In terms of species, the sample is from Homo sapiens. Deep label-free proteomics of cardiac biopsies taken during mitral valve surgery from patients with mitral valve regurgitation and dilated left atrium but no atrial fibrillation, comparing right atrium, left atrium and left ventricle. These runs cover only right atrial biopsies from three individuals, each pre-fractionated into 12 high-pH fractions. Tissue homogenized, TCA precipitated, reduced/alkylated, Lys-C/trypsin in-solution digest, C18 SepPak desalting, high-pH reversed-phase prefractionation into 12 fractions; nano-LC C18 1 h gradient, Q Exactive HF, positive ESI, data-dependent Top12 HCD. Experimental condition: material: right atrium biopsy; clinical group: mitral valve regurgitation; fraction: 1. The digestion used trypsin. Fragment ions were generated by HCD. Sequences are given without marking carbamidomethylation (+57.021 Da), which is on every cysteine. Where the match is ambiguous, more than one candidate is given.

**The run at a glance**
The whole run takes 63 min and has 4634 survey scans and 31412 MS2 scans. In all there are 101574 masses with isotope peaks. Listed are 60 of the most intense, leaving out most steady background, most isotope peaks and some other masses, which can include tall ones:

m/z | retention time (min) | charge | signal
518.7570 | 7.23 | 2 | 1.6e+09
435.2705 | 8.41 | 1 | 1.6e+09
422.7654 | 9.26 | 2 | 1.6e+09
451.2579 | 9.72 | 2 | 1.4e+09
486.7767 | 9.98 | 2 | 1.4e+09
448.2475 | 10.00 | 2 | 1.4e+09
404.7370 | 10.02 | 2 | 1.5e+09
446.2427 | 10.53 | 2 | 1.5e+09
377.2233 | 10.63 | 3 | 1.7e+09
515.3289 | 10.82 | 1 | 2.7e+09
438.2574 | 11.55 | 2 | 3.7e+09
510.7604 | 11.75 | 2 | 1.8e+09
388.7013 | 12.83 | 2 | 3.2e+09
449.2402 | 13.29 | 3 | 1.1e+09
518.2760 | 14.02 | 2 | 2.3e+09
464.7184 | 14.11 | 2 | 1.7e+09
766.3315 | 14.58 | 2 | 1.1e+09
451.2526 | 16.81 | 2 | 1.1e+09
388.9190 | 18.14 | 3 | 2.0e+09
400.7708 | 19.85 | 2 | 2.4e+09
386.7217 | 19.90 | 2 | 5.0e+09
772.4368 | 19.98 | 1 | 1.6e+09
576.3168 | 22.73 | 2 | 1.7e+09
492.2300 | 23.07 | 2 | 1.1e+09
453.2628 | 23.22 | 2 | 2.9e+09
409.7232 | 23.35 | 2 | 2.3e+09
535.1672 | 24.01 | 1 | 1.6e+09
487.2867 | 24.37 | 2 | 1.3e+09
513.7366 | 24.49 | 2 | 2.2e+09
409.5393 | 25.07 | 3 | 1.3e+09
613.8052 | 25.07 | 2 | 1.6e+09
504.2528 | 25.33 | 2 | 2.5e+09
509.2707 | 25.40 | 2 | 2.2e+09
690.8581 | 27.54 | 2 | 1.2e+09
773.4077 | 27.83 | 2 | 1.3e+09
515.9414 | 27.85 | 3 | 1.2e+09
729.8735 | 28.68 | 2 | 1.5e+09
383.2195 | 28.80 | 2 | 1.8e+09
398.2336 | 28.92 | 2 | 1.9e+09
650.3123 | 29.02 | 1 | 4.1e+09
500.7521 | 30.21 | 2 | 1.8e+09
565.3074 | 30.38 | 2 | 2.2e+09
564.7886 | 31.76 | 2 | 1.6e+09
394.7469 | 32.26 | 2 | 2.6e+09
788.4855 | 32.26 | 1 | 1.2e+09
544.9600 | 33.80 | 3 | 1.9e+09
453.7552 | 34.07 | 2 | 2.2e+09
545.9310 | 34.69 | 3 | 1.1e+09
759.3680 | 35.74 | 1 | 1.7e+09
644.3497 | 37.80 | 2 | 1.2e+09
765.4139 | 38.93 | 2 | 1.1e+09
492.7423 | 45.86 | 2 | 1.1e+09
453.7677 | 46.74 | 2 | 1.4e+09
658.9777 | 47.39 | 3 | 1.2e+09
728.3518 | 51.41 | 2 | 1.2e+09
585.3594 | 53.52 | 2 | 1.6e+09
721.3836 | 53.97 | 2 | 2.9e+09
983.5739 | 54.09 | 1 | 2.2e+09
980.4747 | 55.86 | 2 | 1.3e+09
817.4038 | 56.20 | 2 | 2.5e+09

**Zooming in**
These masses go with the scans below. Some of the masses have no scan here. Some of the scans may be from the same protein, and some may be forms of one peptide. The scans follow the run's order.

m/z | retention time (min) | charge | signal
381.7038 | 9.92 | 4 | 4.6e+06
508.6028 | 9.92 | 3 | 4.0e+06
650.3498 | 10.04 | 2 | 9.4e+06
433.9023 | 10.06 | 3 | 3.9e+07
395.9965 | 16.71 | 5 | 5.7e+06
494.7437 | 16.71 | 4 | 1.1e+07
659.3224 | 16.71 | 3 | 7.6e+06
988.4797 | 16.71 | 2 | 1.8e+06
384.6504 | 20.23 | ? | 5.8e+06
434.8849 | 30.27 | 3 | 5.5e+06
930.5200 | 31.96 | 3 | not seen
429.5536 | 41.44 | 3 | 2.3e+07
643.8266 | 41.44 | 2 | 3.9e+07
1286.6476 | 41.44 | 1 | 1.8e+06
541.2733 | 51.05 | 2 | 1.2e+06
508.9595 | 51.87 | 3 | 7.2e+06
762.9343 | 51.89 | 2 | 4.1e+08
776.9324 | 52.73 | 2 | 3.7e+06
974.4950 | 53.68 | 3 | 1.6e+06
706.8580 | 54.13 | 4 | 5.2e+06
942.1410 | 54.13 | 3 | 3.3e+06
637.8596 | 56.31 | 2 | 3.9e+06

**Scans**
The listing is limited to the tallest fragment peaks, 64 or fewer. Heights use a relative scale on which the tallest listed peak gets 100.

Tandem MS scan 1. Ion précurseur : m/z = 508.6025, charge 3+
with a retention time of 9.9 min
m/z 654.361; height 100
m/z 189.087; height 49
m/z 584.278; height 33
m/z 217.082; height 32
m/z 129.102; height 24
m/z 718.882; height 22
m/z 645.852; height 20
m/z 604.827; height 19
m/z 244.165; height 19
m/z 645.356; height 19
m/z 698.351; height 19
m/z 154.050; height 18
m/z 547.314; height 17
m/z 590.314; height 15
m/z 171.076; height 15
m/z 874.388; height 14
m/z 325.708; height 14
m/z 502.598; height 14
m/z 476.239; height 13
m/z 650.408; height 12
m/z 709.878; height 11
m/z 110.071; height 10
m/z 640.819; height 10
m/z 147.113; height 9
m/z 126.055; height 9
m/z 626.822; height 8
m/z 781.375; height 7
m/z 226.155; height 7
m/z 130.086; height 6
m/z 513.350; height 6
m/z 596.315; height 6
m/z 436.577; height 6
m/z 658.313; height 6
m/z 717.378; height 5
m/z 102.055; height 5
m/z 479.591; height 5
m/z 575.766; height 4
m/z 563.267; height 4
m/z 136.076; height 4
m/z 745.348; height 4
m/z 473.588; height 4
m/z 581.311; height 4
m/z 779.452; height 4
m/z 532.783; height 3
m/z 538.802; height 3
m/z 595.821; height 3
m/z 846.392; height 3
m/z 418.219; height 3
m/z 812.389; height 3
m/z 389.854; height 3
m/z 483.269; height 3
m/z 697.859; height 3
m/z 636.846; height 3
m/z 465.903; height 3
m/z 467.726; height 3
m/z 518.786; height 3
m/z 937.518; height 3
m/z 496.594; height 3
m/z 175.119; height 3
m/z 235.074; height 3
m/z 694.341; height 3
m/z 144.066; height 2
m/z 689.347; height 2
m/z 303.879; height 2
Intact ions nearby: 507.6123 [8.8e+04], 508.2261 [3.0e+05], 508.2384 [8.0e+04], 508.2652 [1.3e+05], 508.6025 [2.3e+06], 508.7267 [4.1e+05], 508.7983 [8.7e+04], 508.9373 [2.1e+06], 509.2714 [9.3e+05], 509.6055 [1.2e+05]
Ranking: {"SEVDRGTEHRIPK": "confident, 99%"}
Source protein: PDZ domain-containing protein 2 (PDZD2, O15018)
Peak annotations: 102.06 = E immonium | 110.07 = H immonium | 129.10 = y1-H2O | 130.09 = y1-NH3 | 147.11 = y1 | 189.09 = a2 | 217.08 = b2 | 226.16 = y2-H2O | 244.17 = y2 | 325.71 = y5²⁺ | 436.58 = y11³⁺ | 479.59 = y12³⁺ | 502.60 = precursor-H2O³⁺ | 513.35 = y4 | 538.80 = y9-NH3²⁺ | 547.31 = y9²⁺ | 575.77 = b10-NH3²⁺ | 584.28 = b10²⁺ | 595.82 = y10-H2O²⁺ | 596.32 = y10-NH3²⁺ | 604.83 = y10²⁺ | 640.82 = b11²⁺ | 645.36 = y11-H2O²⁺ | 645.85 = y11-NH3²⁺ | 650.41 = y5 | 654.36 = y11²⁺ | 689.35 = b12²⁺ | 709.88 = y12-H2O²⁺ | 718.88 = y12²⁺ | 745.35 = b7 | 779.45 = y6 | 846.39 = a8 | 874.39 = b8 | 937.52 = y8

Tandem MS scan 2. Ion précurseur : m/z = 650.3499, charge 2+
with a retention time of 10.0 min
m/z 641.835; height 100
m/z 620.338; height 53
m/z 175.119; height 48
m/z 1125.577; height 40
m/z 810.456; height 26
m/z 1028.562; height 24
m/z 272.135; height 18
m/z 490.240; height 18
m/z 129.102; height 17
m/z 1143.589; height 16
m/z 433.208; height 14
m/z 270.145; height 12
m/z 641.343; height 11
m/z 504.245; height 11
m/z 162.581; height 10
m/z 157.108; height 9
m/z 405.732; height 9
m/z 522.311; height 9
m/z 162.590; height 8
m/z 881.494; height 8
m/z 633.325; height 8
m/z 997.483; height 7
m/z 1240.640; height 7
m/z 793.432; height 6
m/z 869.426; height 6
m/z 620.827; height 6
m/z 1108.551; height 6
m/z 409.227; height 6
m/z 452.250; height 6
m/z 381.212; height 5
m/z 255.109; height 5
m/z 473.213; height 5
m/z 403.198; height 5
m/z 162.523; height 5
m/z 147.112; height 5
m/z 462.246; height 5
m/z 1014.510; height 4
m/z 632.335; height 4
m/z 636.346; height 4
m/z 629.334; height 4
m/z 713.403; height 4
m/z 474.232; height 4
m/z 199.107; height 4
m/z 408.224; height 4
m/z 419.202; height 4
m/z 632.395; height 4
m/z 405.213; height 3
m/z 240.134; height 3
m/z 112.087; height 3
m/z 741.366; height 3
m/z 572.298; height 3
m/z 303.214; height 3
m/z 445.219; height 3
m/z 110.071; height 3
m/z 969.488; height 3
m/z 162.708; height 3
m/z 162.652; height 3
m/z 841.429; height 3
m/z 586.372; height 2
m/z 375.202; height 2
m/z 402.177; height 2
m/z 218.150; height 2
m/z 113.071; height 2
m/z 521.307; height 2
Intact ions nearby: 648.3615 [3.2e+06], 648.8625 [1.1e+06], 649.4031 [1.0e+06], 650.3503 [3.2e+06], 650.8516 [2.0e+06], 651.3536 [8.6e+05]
Ranking: {"RDFAPPGQQKR": "confident, 99%"}
Source protein: Voltage-gated monoatomic cation channel TMEM109 (TMEM109, Q9BVC6)
Peak annotations: 112.09 = R-NH3 immonium | 157.11 = y1-H2O | 175.12 = y1 | 255.11 = b2-NH3 | 272.14 = b2 | 303.21 = y2 | 402.18 = b3-NH3 | 405.73 = y7²⁺ | 419.20 = b3 | 462.25 = a4 | 473.21 = b4-NH3 | 490.24 = b4 | 572.30 = y10²⁺ | 636.35 = internal PPGQQK | 641.34 = precursor-H2O²⁺ | 641.84 = precursor-NH3²⁺ | 713.40 = y6 | 741.37 = b7 | 793.43 = y7-NH3 | 810.46 = y7 | 841.43 = a8 | 869.43 = b8 | 881.49 = y8 | 969.49 = a9 | 997.48 = b9 | 1028.56 = y9 | 1108.55 = b10-NH3 | 1125.58 = b10 | 1143.59 = y10

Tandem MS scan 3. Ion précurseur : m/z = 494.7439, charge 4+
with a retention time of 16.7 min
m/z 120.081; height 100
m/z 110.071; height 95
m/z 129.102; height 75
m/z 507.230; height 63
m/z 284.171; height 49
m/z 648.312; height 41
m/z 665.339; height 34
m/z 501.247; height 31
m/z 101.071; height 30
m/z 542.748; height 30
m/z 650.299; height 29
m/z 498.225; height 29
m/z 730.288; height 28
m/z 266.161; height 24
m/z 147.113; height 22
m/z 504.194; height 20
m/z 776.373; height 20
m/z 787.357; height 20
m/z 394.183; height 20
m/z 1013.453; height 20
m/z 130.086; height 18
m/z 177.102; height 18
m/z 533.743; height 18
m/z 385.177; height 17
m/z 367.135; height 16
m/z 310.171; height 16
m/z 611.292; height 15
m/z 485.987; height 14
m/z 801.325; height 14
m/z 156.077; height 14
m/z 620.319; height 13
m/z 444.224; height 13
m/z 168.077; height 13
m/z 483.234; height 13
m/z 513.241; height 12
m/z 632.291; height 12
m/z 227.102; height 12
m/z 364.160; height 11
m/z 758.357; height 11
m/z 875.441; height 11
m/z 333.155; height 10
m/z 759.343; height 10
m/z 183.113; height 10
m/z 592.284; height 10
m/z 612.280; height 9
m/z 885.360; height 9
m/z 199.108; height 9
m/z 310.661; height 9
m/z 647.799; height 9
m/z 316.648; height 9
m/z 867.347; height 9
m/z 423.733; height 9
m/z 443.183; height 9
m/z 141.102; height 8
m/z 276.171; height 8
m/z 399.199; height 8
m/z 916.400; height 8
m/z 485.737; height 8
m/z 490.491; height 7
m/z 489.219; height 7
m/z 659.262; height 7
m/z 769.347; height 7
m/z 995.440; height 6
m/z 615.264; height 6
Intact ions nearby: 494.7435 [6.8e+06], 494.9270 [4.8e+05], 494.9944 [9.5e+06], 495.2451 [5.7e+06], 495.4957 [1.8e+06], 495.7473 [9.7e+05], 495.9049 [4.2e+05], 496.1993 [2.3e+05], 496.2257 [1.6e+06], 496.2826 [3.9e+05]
Ranking: {"QGFKGFQVAPEHHNDHK": "confident, 99%"}
Source protein: Cytoplasmic aconitate hydratase (ACO1, P21399)
Peak annotations: 101.07 = a1 | 110.07 = H immonium | 120.08 = F immonium | 129.10 = y1-H2O | 130.09 = y1-NH3 | 147.11 = y1 | 168.08 = b2-H2O | 199.11 = internal PE-CO | 227.10 = internal PE | 266.16 = y2-H2O | 276.17 = internal FK | 284.17 = y2 | 316.65 = y5-H2O²⁺ | 333.16 = b3 | 364.16 = internal PEH | 367.14 = internal HND | 385.18 = y6-H2O²⁺ | 394.18 = y6²⁺ | 399.20 = y3 | 444.22 = b4-NH3 | 490.49 = precursor-NH3⁴⁺ | 498.23 = y8-H2O²⁺ | 501.25 = b5-NH3 | 504.19 = internal HHND | 507.23 = y8²⁺ | 513.24 = y4 | 533.74 = y9-H2O²⁺ | 542.75 = y9²⁺ | 592.28 = y10²⁺ | 615.26 = internal PEHHN | 632.29 = y5-H2O | 647.80 = y11-NH3²⁺ | 648.31 = b6-NH3 | 650.30 = y5 | 665.34 = b6 | 730.29 = internal PEHHND | 758.36 = y13²⁺ | 769.35 = y6-H2O | 776.37 = b7-NH3 | 787.36 = y6 | 875.44 = b8-NH3 | 916.40 = y7 | 995.44 = y8-H2O | 1013.45 = y8

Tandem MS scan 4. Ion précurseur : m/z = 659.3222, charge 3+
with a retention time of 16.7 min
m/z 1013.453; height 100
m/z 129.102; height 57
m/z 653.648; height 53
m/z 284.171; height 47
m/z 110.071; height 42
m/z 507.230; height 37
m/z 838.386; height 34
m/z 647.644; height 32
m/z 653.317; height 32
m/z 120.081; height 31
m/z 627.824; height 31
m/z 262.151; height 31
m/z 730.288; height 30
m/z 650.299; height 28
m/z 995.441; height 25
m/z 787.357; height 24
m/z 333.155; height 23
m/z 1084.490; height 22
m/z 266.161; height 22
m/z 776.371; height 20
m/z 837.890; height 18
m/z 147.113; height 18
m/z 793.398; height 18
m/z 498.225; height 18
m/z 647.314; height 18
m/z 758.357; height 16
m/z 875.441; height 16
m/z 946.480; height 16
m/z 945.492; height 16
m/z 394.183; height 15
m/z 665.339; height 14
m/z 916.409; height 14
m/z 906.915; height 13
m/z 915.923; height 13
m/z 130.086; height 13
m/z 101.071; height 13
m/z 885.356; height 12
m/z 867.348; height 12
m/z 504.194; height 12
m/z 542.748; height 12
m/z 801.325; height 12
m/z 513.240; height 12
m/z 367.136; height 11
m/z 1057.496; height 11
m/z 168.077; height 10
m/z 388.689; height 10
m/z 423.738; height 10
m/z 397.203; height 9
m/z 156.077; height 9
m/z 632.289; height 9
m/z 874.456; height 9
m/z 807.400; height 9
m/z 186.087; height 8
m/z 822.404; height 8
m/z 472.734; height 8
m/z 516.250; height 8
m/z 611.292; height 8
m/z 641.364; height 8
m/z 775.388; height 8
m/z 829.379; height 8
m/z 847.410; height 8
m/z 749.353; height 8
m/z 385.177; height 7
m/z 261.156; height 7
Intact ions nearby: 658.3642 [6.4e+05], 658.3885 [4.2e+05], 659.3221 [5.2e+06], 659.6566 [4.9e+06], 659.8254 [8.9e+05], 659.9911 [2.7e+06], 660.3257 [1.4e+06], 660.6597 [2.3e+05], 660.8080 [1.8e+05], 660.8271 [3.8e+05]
Same neutral mass as scan 3, in a different charge state and at about the same time. Recurring here: scan 3's y5, y6, y6²⁺, y7, y8, y8²⁺, y9²⁺ and y13²⁺.
Ranking: {"QGFKGFQVAPEHHNDHK": "confident, 99%"}
Source protein: Cytoplasmic aconitate hydratase (ACO1, P21399)
Peak annotations: 101.07 = a1 | 110.07 = H immonium | 120.08 = F immonium | 129.10 = y1-H2O | 130.09 = y1-NH3 | 147.11 = y1 | 168.08 = b2-H2O | 186.09 = b2 | 266.16 = y2-H2O | 284.17 = y2 | 333.16 = b3 | 367.14 = internal HND | 385.18 = y6-H2O²⁺ | 388.69 = b7-NH3²⁺ | 394.18 = y6²⁺ | 397.20 = b7²⁺ | 498.23 = y8-H2O²⁺ | 504.19 = internal HHND | 507.23 = y8²⁺ | 513.24 = y4 | 542.75 = y9²⁺ | 632.29 = y5-H2O | 650.30 = y5 | 653.32 = precursor-H2O³⁺ | 653.65 = precursor-NH3³⁺ | 665.34 = b6 | 730.29 = internal PEHHND | 749.35 = y13-H2O²⁺ | 758.36 = y13²⁺ | 775.39 = b7-H2O | 776.37 = b7-NH3 | 787.36 = y6 | 793.40 = b7 | 822.40 = y14²⁺ | 837.89 = b15-H2O²⁺ | 838.39 = b15-NH3²⁺ | 874.46 = b8-H2O | 875.44 = b8-NH3 | 906.92 = b16-NH3²⁺ | 916.41 = y7 | 945.49 = b9-H2O | 946.48 = b9-NH3 | 995.44 = y8-H2O | 1013.45 = y8 | 1084.49 = y9

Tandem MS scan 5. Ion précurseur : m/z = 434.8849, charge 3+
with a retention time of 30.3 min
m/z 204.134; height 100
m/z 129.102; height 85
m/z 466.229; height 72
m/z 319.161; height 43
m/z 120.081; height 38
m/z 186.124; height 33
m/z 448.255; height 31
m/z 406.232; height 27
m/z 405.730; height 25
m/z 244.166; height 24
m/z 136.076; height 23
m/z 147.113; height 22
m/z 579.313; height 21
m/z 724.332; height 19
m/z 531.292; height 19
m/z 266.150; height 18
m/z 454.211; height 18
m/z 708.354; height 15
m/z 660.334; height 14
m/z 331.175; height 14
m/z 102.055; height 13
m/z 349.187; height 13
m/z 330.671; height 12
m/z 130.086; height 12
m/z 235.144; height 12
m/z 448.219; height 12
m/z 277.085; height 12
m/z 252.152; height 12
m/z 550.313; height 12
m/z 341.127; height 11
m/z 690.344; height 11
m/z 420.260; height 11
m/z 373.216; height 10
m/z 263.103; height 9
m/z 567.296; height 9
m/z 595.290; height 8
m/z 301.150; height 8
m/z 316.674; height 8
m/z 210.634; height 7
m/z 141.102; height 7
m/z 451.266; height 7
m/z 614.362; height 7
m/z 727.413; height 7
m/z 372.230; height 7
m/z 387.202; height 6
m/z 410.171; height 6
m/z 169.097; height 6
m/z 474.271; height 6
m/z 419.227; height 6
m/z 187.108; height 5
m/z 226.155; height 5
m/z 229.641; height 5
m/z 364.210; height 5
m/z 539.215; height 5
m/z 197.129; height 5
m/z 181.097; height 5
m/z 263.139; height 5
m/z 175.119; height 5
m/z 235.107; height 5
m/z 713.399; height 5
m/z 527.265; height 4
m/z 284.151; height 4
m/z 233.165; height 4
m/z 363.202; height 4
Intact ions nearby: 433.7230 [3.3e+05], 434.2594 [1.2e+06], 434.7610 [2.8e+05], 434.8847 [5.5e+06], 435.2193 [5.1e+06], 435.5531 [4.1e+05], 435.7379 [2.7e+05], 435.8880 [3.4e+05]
Ranking: {"GKYVM[Oxidation]ELFDGK": "confident, 99%"}
Source protein: Myomesin-1 (MYOM1, P52179)
Peak annotations: 102.06 = E immonium | 120.08 = F immonium | 129.10 = y1-H2O | 130.09 = y1-NH3 | 136.08 = Y immonium | 147.11 = y1 | 169.10 = b2-NH3 | 186.12 = b2 | 187.11 = y2-NH3 | 204.13 = y2 | 235.11 = internal FD-CO | 235.14 = internal YV-CO | 263.10 = internal FD | 263.14 = internal YV | 277.09 = internal M[Oxidation]E | 301.15 = y3-H2O | 319.16 = y3 | 331.18 = b3-H2O | 349.19 = b3 | 410.17 = internal YVM[Oxidation] | 420.26 = a4 | 448.22 = y4-H2O | 448.26 = b4 | 466.23 = y4 | 531.29 = b5-CH4SO | 539.22 = internal YVM[Oxidation]E | 567.30 = a5 | 579.31 = y5 | 595.29 = b5 | 660.33 = b6-CH4SO | 690.34 = y6-H2O | 708.35 = y6 | 724.33 = b6

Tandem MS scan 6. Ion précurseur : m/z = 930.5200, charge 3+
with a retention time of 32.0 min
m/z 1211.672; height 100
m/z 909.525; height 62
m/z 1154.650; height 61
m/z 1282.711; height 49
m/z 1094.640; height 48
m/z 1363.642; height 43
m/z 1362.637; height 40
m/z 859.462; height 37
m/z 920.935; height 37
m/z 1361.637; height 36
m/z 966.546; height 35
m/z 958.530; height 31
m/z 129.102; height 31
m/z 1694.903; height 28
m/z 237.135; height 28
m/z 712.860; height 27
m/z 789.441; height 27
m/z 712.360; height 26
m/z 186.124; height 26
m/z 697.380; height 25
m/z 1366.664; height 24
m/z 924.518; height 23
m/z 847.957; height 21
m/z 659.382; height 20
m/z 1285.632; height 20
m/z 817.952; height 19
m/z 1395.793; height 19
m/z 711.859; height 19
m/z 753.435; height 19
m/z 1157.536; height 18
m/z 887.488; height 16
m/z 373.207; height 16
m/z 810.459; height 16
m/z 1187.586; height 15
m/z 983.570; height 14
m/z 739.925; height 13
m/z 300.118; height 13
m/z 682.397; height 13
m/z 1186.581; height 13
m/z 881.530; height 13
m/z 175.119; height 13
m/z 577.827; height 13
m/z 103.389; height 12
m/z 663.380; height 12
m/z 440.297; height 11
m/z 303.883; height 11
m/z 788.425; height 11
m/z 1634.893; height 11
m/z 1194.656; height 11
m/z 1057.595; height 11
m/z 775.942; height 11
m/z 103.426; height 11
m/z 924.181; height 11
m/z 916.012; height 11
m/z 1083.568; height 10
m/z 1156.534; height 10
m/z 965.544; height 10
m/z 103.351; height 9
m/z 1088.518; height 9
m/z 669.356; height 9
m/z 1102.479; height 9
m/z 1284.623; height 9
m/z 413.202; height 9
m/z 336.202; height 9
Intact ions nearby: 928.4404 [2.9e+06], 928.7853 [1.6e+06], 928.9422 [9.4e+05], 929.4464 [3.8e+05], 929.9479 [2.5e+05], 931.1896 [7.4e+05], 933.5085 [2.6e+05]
Ranking: {"VRAINQAGVGKPSDLAGPVVAETRPGTK at M+1": "confident, 99%"}
Source protein: Myomesin-1 (MYOM1, P52179)
Peak annotations: 129.10 = y1-H2O | 186.12 = internal GK | 300.12 = internal PSD | 413.20 = internal PSDL | 440.30 = b4 | 577.83 = y11²⁺ | 659.38 = y6 | 682.40 = b6 | 697.38 = b14²⁺ | 753.44 = b7 | 788.43 = y7 | 789.44 = b16²⁺ | 810.46 = b8 | 817.95 = b17²⁺ | 847.96 = y17²⁺ | 859.46 = y8 | 881.53 = a9 | 909.53 = b9 | 916.01 = b19²⁺ | 924.18 = precursor-H2O³⁺ | 924.52 = precursor-H2O³⁺ 13C | 958.53 = y9 | 965.54 = b20²⁺ | 966.55 = b10 | 1057.60 = y10 | 1094.64 = b11 | 1154.65 = y11 | 1194.66 = y12-NH3 | 1211.67 = y12 | 1282.71 = y13 | 1395.79 = y14 | 1634.89 = b17 | 1694.90 = y17

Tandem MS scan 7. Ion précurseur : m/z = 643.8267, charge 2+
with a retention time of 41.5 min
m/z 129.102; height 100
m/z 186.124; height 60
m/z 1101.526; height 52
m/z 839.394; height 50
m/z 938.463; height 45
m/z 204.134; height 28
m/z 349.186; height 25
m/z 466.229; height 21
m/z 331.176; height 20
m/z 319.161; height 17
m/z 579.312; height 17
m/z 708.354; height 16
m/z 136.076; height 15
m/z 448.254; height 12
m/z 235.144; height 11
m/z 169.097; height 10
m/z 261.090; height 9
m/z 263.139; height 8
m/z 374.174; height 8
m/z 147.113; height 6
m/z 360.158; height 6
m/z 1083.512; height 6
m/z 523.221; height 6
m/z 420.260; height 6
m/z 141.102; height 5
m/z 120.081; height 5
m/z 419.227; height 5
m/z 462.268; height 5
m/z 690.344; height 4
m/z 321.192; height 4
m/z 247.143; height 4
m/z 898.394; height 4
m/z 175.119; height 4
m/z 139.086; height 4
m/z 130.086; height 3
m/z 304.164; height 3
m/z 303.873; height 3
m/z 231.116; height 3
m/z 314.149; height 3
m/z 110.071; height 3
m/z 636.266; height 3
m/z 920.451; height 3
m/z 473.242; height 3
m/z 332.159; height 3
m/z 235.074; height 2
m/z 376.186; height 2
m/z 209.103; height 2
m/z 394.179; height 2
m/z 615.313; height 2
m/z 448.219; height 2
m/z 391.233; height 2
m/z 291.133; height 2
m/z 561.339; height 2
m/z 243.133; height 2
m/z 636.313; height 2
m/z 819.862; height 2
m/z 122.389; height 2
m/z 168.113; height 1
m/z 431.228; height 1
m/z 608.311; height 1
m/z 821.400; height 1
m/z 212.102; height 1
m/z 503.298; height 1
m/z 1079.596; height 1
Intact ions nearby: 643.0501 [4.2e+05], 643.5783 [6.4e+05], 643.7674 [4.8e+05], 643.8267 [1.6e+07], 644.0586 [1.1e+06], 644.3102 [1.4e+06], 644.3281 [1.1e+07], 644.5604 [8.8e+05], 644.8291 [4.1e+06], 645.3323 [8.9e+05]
Against scan 5, the neutral mass is about 15.99 Da lighter. Shared peaks include scan 5's b3, b4, y1, y2, y3, y4, y5 and y6.
Ranking: {"GKYVMELFDGK": "confident, 99%"}
Source protein: Myomesin-1 (MYOM1, P52179)
Peak annotations: 120.08 = F immonium | 129.10 = y1-H2O | 130.09 = y1-NH3 | 136.08 = Y immonium | 147.11 = y1 | 168.11 = b2-H2O | 169.10 = b2-NH3 | 186.12 = b2 | 204.13 = y2 | 231.12 = internal VM | 235.14 = internal YV-CO | 243.13 = internal EL | 261.09 = internal ME | 263.14 = internal YV | 319.16 = y3 | 321.19 = a3 | 331.18 = b3-H2O | 332.16 = b3-NH3 | 349.19 = b3 | 360.16 = internal VME | 374.17 = internal MEL | 376.19 = internal LFD | 391.23 = internal KYV | 394.18 = internal YVM | 420.26 = a4 | 431.23 = b4-NH3 | 448.22 = y4-H2O | 448.25 = b4 | 466.23 = y4 | 473.24 = internal VMEL | 523.22 = internal YVME | 579.31 = y5 | 615.31 = y10²⁺ | 690.34 = y6-H2O | 708.35 = y6 | 839.39 = y7 | 920.45 = y8-H2O | 938.46 = y8 | 1083.51 = b9 | 1101.53 = y9

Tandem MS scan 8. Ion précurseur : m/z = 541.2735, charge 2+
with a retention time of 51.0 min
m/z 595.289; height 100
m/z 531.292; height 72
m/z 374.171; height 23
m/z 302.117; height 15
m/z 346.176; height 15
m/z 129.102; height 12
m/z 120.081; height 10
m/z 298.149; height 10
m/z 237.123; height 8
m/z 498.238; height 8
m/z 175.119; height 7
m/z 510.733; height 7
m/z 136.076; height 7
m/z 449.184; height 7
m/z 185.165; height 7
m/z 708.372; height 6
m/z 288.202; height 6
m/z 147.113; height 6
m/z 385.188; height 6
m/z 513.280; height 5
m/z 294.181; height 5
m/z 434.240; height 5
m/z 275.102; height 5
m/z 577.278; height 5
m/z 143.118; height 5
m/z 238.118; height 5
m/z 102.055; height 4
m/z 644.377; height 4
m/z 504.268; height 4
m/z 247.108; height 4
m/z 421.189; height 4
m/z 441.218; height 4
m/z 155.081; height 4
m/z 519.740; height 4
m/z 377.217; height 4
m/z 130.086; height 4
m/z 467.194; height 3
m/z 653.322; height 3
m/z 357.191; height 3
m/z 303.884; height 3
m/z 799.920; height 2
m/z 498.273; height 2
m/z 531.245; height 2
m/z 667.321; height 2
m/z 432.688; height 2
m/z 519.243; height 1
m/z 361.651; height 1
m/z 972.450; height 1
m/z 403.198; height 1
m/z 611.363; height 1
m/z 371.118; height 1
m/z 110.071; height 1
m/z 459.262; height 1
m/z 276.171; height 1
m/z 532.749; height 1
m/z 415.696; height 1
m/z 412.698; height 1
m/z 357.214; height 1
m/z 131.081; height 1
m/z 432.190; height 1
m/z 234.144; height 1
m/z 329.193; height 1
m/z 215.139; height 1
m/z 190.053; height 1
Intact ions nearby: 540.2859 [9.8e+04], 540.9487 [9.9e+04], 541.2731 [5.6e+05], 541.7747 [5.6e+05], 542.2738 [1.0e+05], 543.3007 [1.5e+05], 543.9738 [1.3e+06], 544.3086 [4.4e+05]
Ranking: {"[Gln->pyro-Glu]-QYVIPGM[Oxidation]FK": "confident, 99%"}
Source protein: Cytoplasmic aconitate hydratase (ACO1, P21399)
Peak annotations: 120.08 = F immonium | 129.10 = y1-H2O | 130.09 = y1-NH3 | 136.08 = Y immonium | 147.11 = y1 | 155.08 = internal PG | 247.11 = a2 | 275.10 = b2 | 276.17 = y2-H2O | 294.18 = y2 | 298.15 = y5²⁺ | 302.12 = internal PGM[Oxidation] | 346.18 = a3 | 374.17 = b3 | 377.22 = y3-CH4SO | 434.24 = y4-CH4SO | 441.22 = y3 | 449.18 = internal PGM[Oxidation]F | 498.24 = y4 | 531.29 = y5-CH4SO | 595.29 = y5 | 644.38 = y6-CH4SO | 708.37 = y6

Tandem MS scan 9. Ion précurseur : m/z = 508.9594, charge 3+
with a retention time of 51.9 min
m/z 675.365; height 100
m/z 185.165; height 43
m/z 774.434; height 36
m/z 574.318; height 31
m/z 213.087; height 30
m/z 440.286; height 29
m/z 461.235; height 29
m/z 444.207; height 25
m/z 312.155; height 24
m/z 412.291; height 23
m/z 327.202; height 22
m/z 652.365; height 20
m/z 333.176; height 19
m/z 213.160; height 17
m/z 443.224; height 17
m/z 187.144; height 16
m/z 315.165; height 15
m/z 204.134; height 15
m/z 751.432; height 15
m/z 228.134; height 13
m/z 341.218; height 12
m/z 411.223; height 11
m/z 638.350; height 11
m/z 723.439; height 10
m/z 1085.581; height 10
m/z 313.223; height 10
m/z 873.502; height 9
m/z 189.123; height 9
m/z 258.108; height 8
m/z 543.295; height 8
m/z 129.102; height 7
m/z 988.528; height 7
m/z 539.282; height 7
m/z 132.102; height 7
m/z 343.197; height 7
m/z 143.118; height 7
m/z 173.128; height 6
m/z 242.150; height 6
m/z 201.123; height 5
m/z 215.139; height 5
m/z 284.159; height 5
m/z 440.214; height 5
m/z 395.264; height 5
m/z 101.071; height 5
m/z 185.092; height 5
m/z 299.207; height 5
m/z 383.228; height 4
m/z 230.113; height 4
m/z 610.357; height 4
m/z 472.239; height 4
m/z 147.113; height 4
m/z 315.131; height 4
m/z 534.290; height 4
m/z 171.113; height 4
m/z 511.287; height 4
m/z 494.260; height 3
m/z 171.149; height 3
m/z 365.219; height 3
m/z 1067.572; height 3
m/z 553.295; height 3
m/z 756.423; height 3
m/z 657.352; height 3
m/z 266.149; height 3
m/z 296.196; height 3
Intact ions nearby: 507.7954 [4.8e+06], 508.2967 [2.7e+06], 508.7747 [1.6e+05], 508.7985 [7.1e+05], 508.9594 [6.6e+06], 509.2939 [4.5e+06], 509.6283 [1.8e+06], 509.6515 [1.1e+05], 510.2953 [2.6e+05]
Ranking: {"VLGGLPDVVTIQEGK": "confident, 99%"}
Source protein: Myomesin-1 (MYOM1, P52179)
Peak annotations: 101.07 = Q immonium | 129.10 = y1-H2O | 143.12 = internal LG-CO | 147.11 = y1 | 171.11 = internal LG | 173.13 = internal VT-CO | 185.09 = internal PD-CO | 185.17 = a2 | 187.14 = internal TI-CO | 201.12 = internal VT | 204.13 = y2 | 213.09 = internal PD | 213.16 = b2 | 215.14 = internal TI | 228.13 = internal LGG | 230.11 = internal QE-CO | 242.15 = internal IQ | 258.11 = internal QE | 299.21 = a4 | 312.16 = internal PDV | 315.13 = internal QEG | 315.17 = y3-H2O | 327.20 = b4 | 333.18 = y3 | 341.22 = internal LGGL | 343.20 = internal TIQ | 411.22 = internal PDVV | 412.29 = a5 | 440.29 = b5 | 443.22 = y4-H2O | 444.21 = y4-NH3 | 461.24 = y4 | 472.24 = internal TIQE | 534.29 = y10-H2O²⁺ | 543.30 = y10²⁺ | 574.32 = y5 | 652.37 = b7 | 657.35 = y6-H2O | 675.37 = y6 | 723.44 = a8 | 751.43 = b8 | 756.42 = y7-H2O | 774.43 = y7 | 873.50 = y8 | 988.53 = y9 | 1067.57 = y10-H2O | 1085.58 = y10

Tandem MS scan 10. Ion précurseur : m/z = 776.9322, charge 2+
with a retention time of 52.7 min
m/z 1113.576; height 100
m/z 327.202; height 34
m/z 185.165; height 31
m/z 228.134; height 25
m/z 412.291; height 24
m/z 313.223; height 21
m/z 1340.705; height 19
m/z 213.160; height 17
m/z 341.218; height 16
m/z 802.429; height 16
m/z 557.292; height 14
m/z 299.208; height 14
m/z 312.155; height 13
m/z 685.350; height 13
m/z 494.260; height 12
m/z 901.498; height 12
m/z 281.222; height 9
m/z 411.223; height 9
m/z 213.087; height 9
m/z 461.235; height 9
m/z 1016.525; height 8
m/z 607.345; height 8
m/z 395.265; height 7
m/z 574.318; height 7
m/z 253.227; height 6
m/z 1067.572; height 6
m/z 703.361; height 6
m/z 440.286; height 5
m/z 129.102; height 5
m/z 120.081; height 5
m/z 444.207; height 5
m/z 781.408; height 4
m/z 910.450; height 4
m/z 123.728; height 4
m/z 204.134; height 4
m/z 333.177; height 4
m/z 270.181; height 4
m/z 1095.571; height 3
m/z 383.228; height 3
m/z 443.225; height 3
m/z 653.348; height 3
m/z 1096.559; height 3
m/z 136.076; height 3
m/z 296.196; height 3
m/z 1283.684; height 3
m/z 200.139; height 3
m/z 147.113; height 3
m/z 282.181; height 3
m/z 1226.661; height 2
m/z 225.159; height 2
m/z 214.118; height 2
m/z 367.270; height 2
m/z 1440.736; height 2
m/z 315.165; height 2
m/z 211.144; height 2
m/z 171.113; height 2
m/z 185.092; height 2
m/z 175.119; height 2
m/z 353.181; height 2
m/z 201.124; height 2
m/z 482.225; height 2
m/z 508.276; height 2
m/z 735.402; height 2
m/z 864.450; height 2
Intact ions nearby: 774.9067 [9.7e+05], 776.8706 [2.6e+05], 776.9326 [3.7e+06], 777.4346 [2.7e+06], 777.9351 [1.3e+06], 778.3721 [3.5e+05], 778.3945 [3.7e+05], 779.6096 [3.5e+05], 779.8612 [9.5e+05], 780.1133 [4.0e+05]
Compared with scan 9, the neutral mass is about 27.99 Da heavier. Recurring here: scan 9's b2, b4, b5, y1, y2, y3, y4 and y5. Moved by the same mass: scan 9's y6 to 703.36, y7 to 802.43, y8 to 901.50, y9 to 1016.53, y10 to 1113.58.
Ranking: {"VLGGLPDVVT[Formyl]IQEGK": "probable, 90%"}
Source protein: Myomesin-1 (MYOM1, P52179)
Peak annotations: 129.10 = y1-H2O | 147.11 = y1 | 171.11 = internal LG | 185.09 = internal PD-CO | 185.17 = a2 | 204.13 = y2 | 211.14 = internal LP | 213.09 = internal PD | 213.16 = b2 | 228.13 = internal LGG | 270.18 = b3 | 299.21 = a4 | 312.16 = internal PDV | 315.17 = y3-H2O | 327.20 = b4 | 333.18 = y3 | 341.22 = internal LGGL | 411.22 = internal PDVV | 412.29 = a5 | 440.29 = b5 | 443.23 = y4-H2O | 444.21 = y4-NH3 | 461.24 = y4 | 557.29 = y10²⁺ | 574.32 = y5 | 653.35 = internal PDVVT[Formyl]I | 685.35 = y6-H2O | 703.36 = y6 | 802.43 = y7 | 901.50 = y8 | 1016.53 = y9 | 1095.57 = y10-H2O | 1096.56 = y10-NH3 | 1113.58 = y10 | 1226.66 = y11 | 1283.68 = y12 | 1340.71 = y13

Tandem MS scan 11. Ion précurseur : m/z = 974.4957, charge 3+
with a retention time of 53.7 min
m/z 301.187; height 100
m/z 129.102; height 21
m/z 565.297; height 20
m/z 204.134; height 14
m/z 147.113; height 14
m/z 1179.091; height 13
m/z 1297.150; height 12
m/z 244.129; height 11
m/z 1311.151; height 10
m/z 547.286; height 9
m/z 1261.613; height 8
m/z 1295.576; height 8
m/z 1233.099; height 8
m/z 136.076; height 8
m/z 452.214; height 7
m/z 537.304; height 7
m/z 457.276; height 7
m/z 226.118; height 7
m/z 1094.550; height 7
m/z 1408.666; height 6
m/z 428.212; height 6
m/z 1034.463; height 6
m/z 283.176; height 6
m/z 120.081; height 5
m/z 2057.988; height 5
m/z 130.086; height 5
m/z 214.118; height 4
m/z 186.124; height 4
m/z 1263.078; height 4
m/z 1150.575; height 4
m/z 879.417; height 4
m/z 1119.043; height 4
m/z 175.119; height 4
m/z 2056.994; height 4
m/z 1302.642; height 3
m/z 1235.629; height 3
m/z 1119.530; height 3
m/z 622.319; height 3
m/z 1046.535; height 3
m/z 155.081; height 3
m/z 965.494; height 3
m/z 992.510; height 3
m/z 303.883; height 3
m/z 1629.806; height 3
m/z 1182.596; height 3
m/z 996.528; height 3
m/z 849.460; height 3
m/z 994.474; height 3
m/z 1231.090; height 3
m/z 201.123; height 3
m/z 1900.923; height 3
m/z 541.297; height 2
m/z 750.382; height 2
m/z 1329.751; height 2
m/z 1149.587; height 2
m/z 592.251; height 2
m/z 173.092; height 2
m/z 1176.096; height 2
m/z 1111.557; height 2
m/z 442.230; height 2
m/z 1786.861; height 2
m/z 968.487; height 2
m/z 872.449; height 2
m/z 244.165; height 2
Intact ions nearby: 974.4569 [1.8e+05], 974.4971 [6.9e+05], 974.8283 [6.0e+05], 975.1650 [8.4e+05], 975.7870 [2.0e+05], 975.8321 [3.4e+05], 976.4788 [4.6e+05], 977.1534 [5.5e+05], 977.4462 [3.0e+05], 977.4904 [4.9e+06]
Ranking: {"[Gln->pyro-Glu]-QPDKIGGAEITGYYVNYREVIDGVPGK": "confident, 99%"}
Source protein: Myomesin-1 (MYOM1, P52179)
Peak annotations: 129.10 = y1-H2O | 130.09 = y1-NH3 | 136.08 = Y immonium | 147.11 = y1 | 155.08 = internal PG | 186.12 = y2-H2O | 204.13 = y2 | 244.13 = internal DK | 283.18 = y3-H2O | 301.19 = y3 | 452.21 = b4 | 457.28 = y5 | 537.30 = a5 | 547.29 = b11²⁺ | 565.30 = b5 | 622.32 = b6 | 750.38 = b8 | 879.42 = b9 | 965.49 = y17²⁺ | 968.49 = precursor-H2O³⁺ | 992.51 = b10 | 1119.04 = b20²⁺ | 1150.58 = b12 | 1179.09 = y22²⁺ | 1233.10 = b22²⁺ | 1235.63 = y23²⁺ | 1261.61 = b23²⁺ | 1302.64 = b24-NH3²⁺ | 1311.15 = b24²⁺
Likely interfering peptide: VNVDIINFGEEEVNTEK (2+, m/z 974.98): 214.12 = b2 | 428.21 = b4 | 541.30 = b5 | 1034.46 = y9 | 1295.58 = y11 | 1408.67 = y12

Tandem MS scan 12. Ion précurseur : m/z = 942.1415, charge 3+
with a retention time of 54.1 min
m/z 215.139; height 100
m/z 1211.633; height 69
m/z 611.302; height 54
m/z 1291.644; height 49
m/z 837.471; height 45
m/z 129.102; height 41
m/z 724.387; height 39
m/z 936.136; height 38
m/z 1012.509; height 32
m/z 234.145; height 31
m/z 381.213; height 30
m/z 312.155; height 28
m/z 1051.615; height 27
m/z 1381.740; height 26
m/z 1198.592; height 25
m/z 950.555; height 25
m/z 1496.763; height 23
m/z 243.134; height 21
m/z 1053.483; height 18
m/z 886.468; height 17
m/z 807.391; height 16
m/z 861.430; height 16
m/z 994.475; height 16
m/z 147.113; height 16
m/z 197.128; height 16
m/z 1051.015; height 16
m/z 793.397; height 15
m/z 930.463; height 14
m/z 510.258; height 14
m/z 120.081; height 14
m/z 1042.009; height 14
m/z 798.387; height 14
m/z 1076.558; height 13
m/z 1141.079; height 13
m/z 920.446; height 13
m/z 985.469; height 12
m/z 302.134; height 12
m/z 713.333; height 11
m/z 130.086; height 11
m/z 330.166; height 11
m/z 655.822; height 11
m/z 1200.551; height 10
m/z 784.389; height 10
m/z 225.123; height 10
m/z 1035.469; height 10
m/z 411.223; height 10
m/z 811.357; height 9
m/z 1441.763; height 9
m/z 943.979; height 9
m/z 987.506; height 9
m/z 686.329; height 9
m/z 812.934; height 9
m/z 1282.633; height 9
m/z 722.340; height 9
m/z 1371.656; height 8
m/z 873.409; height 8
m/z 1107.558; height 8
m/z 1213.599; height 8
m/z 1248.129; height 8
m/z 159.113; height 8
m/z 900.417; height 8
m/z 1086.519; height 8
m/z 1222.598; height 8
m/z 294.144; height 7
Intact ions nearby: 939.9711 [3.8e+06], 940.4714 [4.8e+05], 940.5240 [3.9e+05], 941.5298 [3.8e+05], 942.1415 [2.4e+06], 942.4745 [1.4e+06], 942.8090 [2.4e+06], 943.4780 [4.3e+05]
Ranking: {"EISVDEKHDFKDGICTLLITEFSK": "confident, 99%"}
Source protein: Myomesin-1 (MYOM1, P52179)
Peak annotations: 120.08 = F immonium | 129.10 = y1-H2O | 130.09 = y1-NH3 | 147.11 = y1 | 215.14 = a2 | 225.12 = b2-H2O | 234.15 = y2 | 243.13 = b2 | 302.13 = internal SVD | 312.16 = b3-H2O | 330.17 = b3 | 381.21 = y3 | 411.22 = b4-H2O | 510.26 = y4 | 611.30 = y5 | 655.82 = b11-H2O²⁺ | 713.33 = b12-H2O²⁺ | 722.34 = b12²⁺ | 724.39 = y6 | 798.39 = b14-H2O²⁺ | 807.39 = b14²⁺ | 812.93 = y14²⁺ | 837.47 = y7 | 861.43 = y22³⁺ | 886.47 = y15²⁺ | 920.45 = b8-H2O | 936.14 = precursor-H2O³⁺ | 943.98 = y16²⁺ | 950.56 = y8 | 985.47 = b17-H2O²⁺ | 994.48 = b17²⁺ | 1012.51 = y17²⁺ | 1035.47 = b9-H2O | 1042.01 = b18-H2O²⁺ | 1051.02 = b18²⁺ | 1053.48 = b9 | 1076.56 = y18²⁺ | 1107.56 = b19²⁺ | 1141.08 = y19²⁺ | 1198.59 = y20²⁺ | 1200.55 = b10 | 1211.63 = y10 | 1213.60 = b21-H2O²⁺ | 1222.60 = b21²⁺ | 1248.13 = y21²⁺ | 1282.63 = y22-H2O²⁺ | 1291.64 = y22²⁺ | 1381.74 = y12 | 1496.76 = y13

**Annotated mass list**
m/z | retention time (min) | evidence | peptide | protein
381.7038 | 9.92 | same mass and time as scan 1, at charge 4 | SEVDRGTEHRIPK | PDZD2
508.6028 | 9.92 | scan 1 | SEVDRGTEHRIPK | PDZD2
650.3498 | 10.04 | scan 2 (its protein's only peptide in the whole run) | RDFAPPGQQKR | TMEM109 (rests on one peptide)
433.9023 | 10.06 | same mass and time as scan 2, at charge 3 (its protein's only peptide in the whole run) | RDFAPPGQQKR | TMEM109 (rests on one peptide)
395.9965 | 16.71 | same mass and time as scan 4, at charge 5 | QGFKGFQVAPEHHNDHK | ACO1
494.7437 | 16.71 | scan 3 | QGFKGFQVAPEHHNDHK | ACO1
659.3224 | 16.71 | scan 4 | QGFKGFQVAPEHHNDHK | ACO1
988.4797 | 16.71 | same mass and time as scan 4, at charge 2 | QGFKGFQVAPEHHNDHK | ACO1
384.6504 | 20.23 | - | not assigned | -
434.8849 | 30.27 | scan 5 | GKYVM[Oxidation]ELFDGK | MYOM1
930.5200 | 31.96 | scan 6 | VRAINQAGVGKPSDLAGPVVAETRPGTK at M+1 | MYOM1
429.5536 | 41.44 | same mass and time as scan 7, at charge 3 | GKYVMELFDGK | MYOM1
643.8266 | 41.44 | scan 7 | GKYVMELFDGK | MYOM1
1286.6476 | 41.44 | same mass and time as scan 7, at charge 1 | GKYVMELFDGK | MYOM1
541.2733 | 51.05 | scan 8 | [Gln->pyro-Glu]-QYVIPGM[Oxidation]FK | ACO1
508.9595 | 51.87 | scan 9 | VLGGLPDVVTIQEGK | MYOM1
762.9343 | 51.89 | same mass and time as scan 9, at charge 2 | VLGGLPDVVTIQEGK | MYOM1
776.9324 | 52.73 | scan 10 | VLGGLPDVVT[Formyl]IQEGK | MYOM1
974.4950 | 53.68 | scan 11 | [Gln->pyro-Glu]-QPDKIGGAEITGYYVNYREVIDGVPGK | MYOM1
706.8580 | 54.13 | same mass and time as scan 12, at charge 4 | EISVDEKHDFKDGICTLLITEFSK | MYOM1
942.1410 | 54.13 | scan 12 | EISVDEKHDFKDGICTLLITEFSK | MYOM1
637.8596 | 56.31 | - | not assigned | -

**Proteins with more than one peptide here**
- Scans 3, 4 and 8: 2 peptides of Cytoplasmic aconitate hydratase (ACO1, P21399). These scans cover residues 397-413 and 602-610 of its 889 residues.
- Scans 5, 6, 7, 9, 10, 11 and 12: 5 peptides of Myomesin-1 (MYOM1, P52179). These scans cover residues 956-982, 1115-1142, 1397-1420, 1527-1537 and 1574-1588 of its 1685 residues.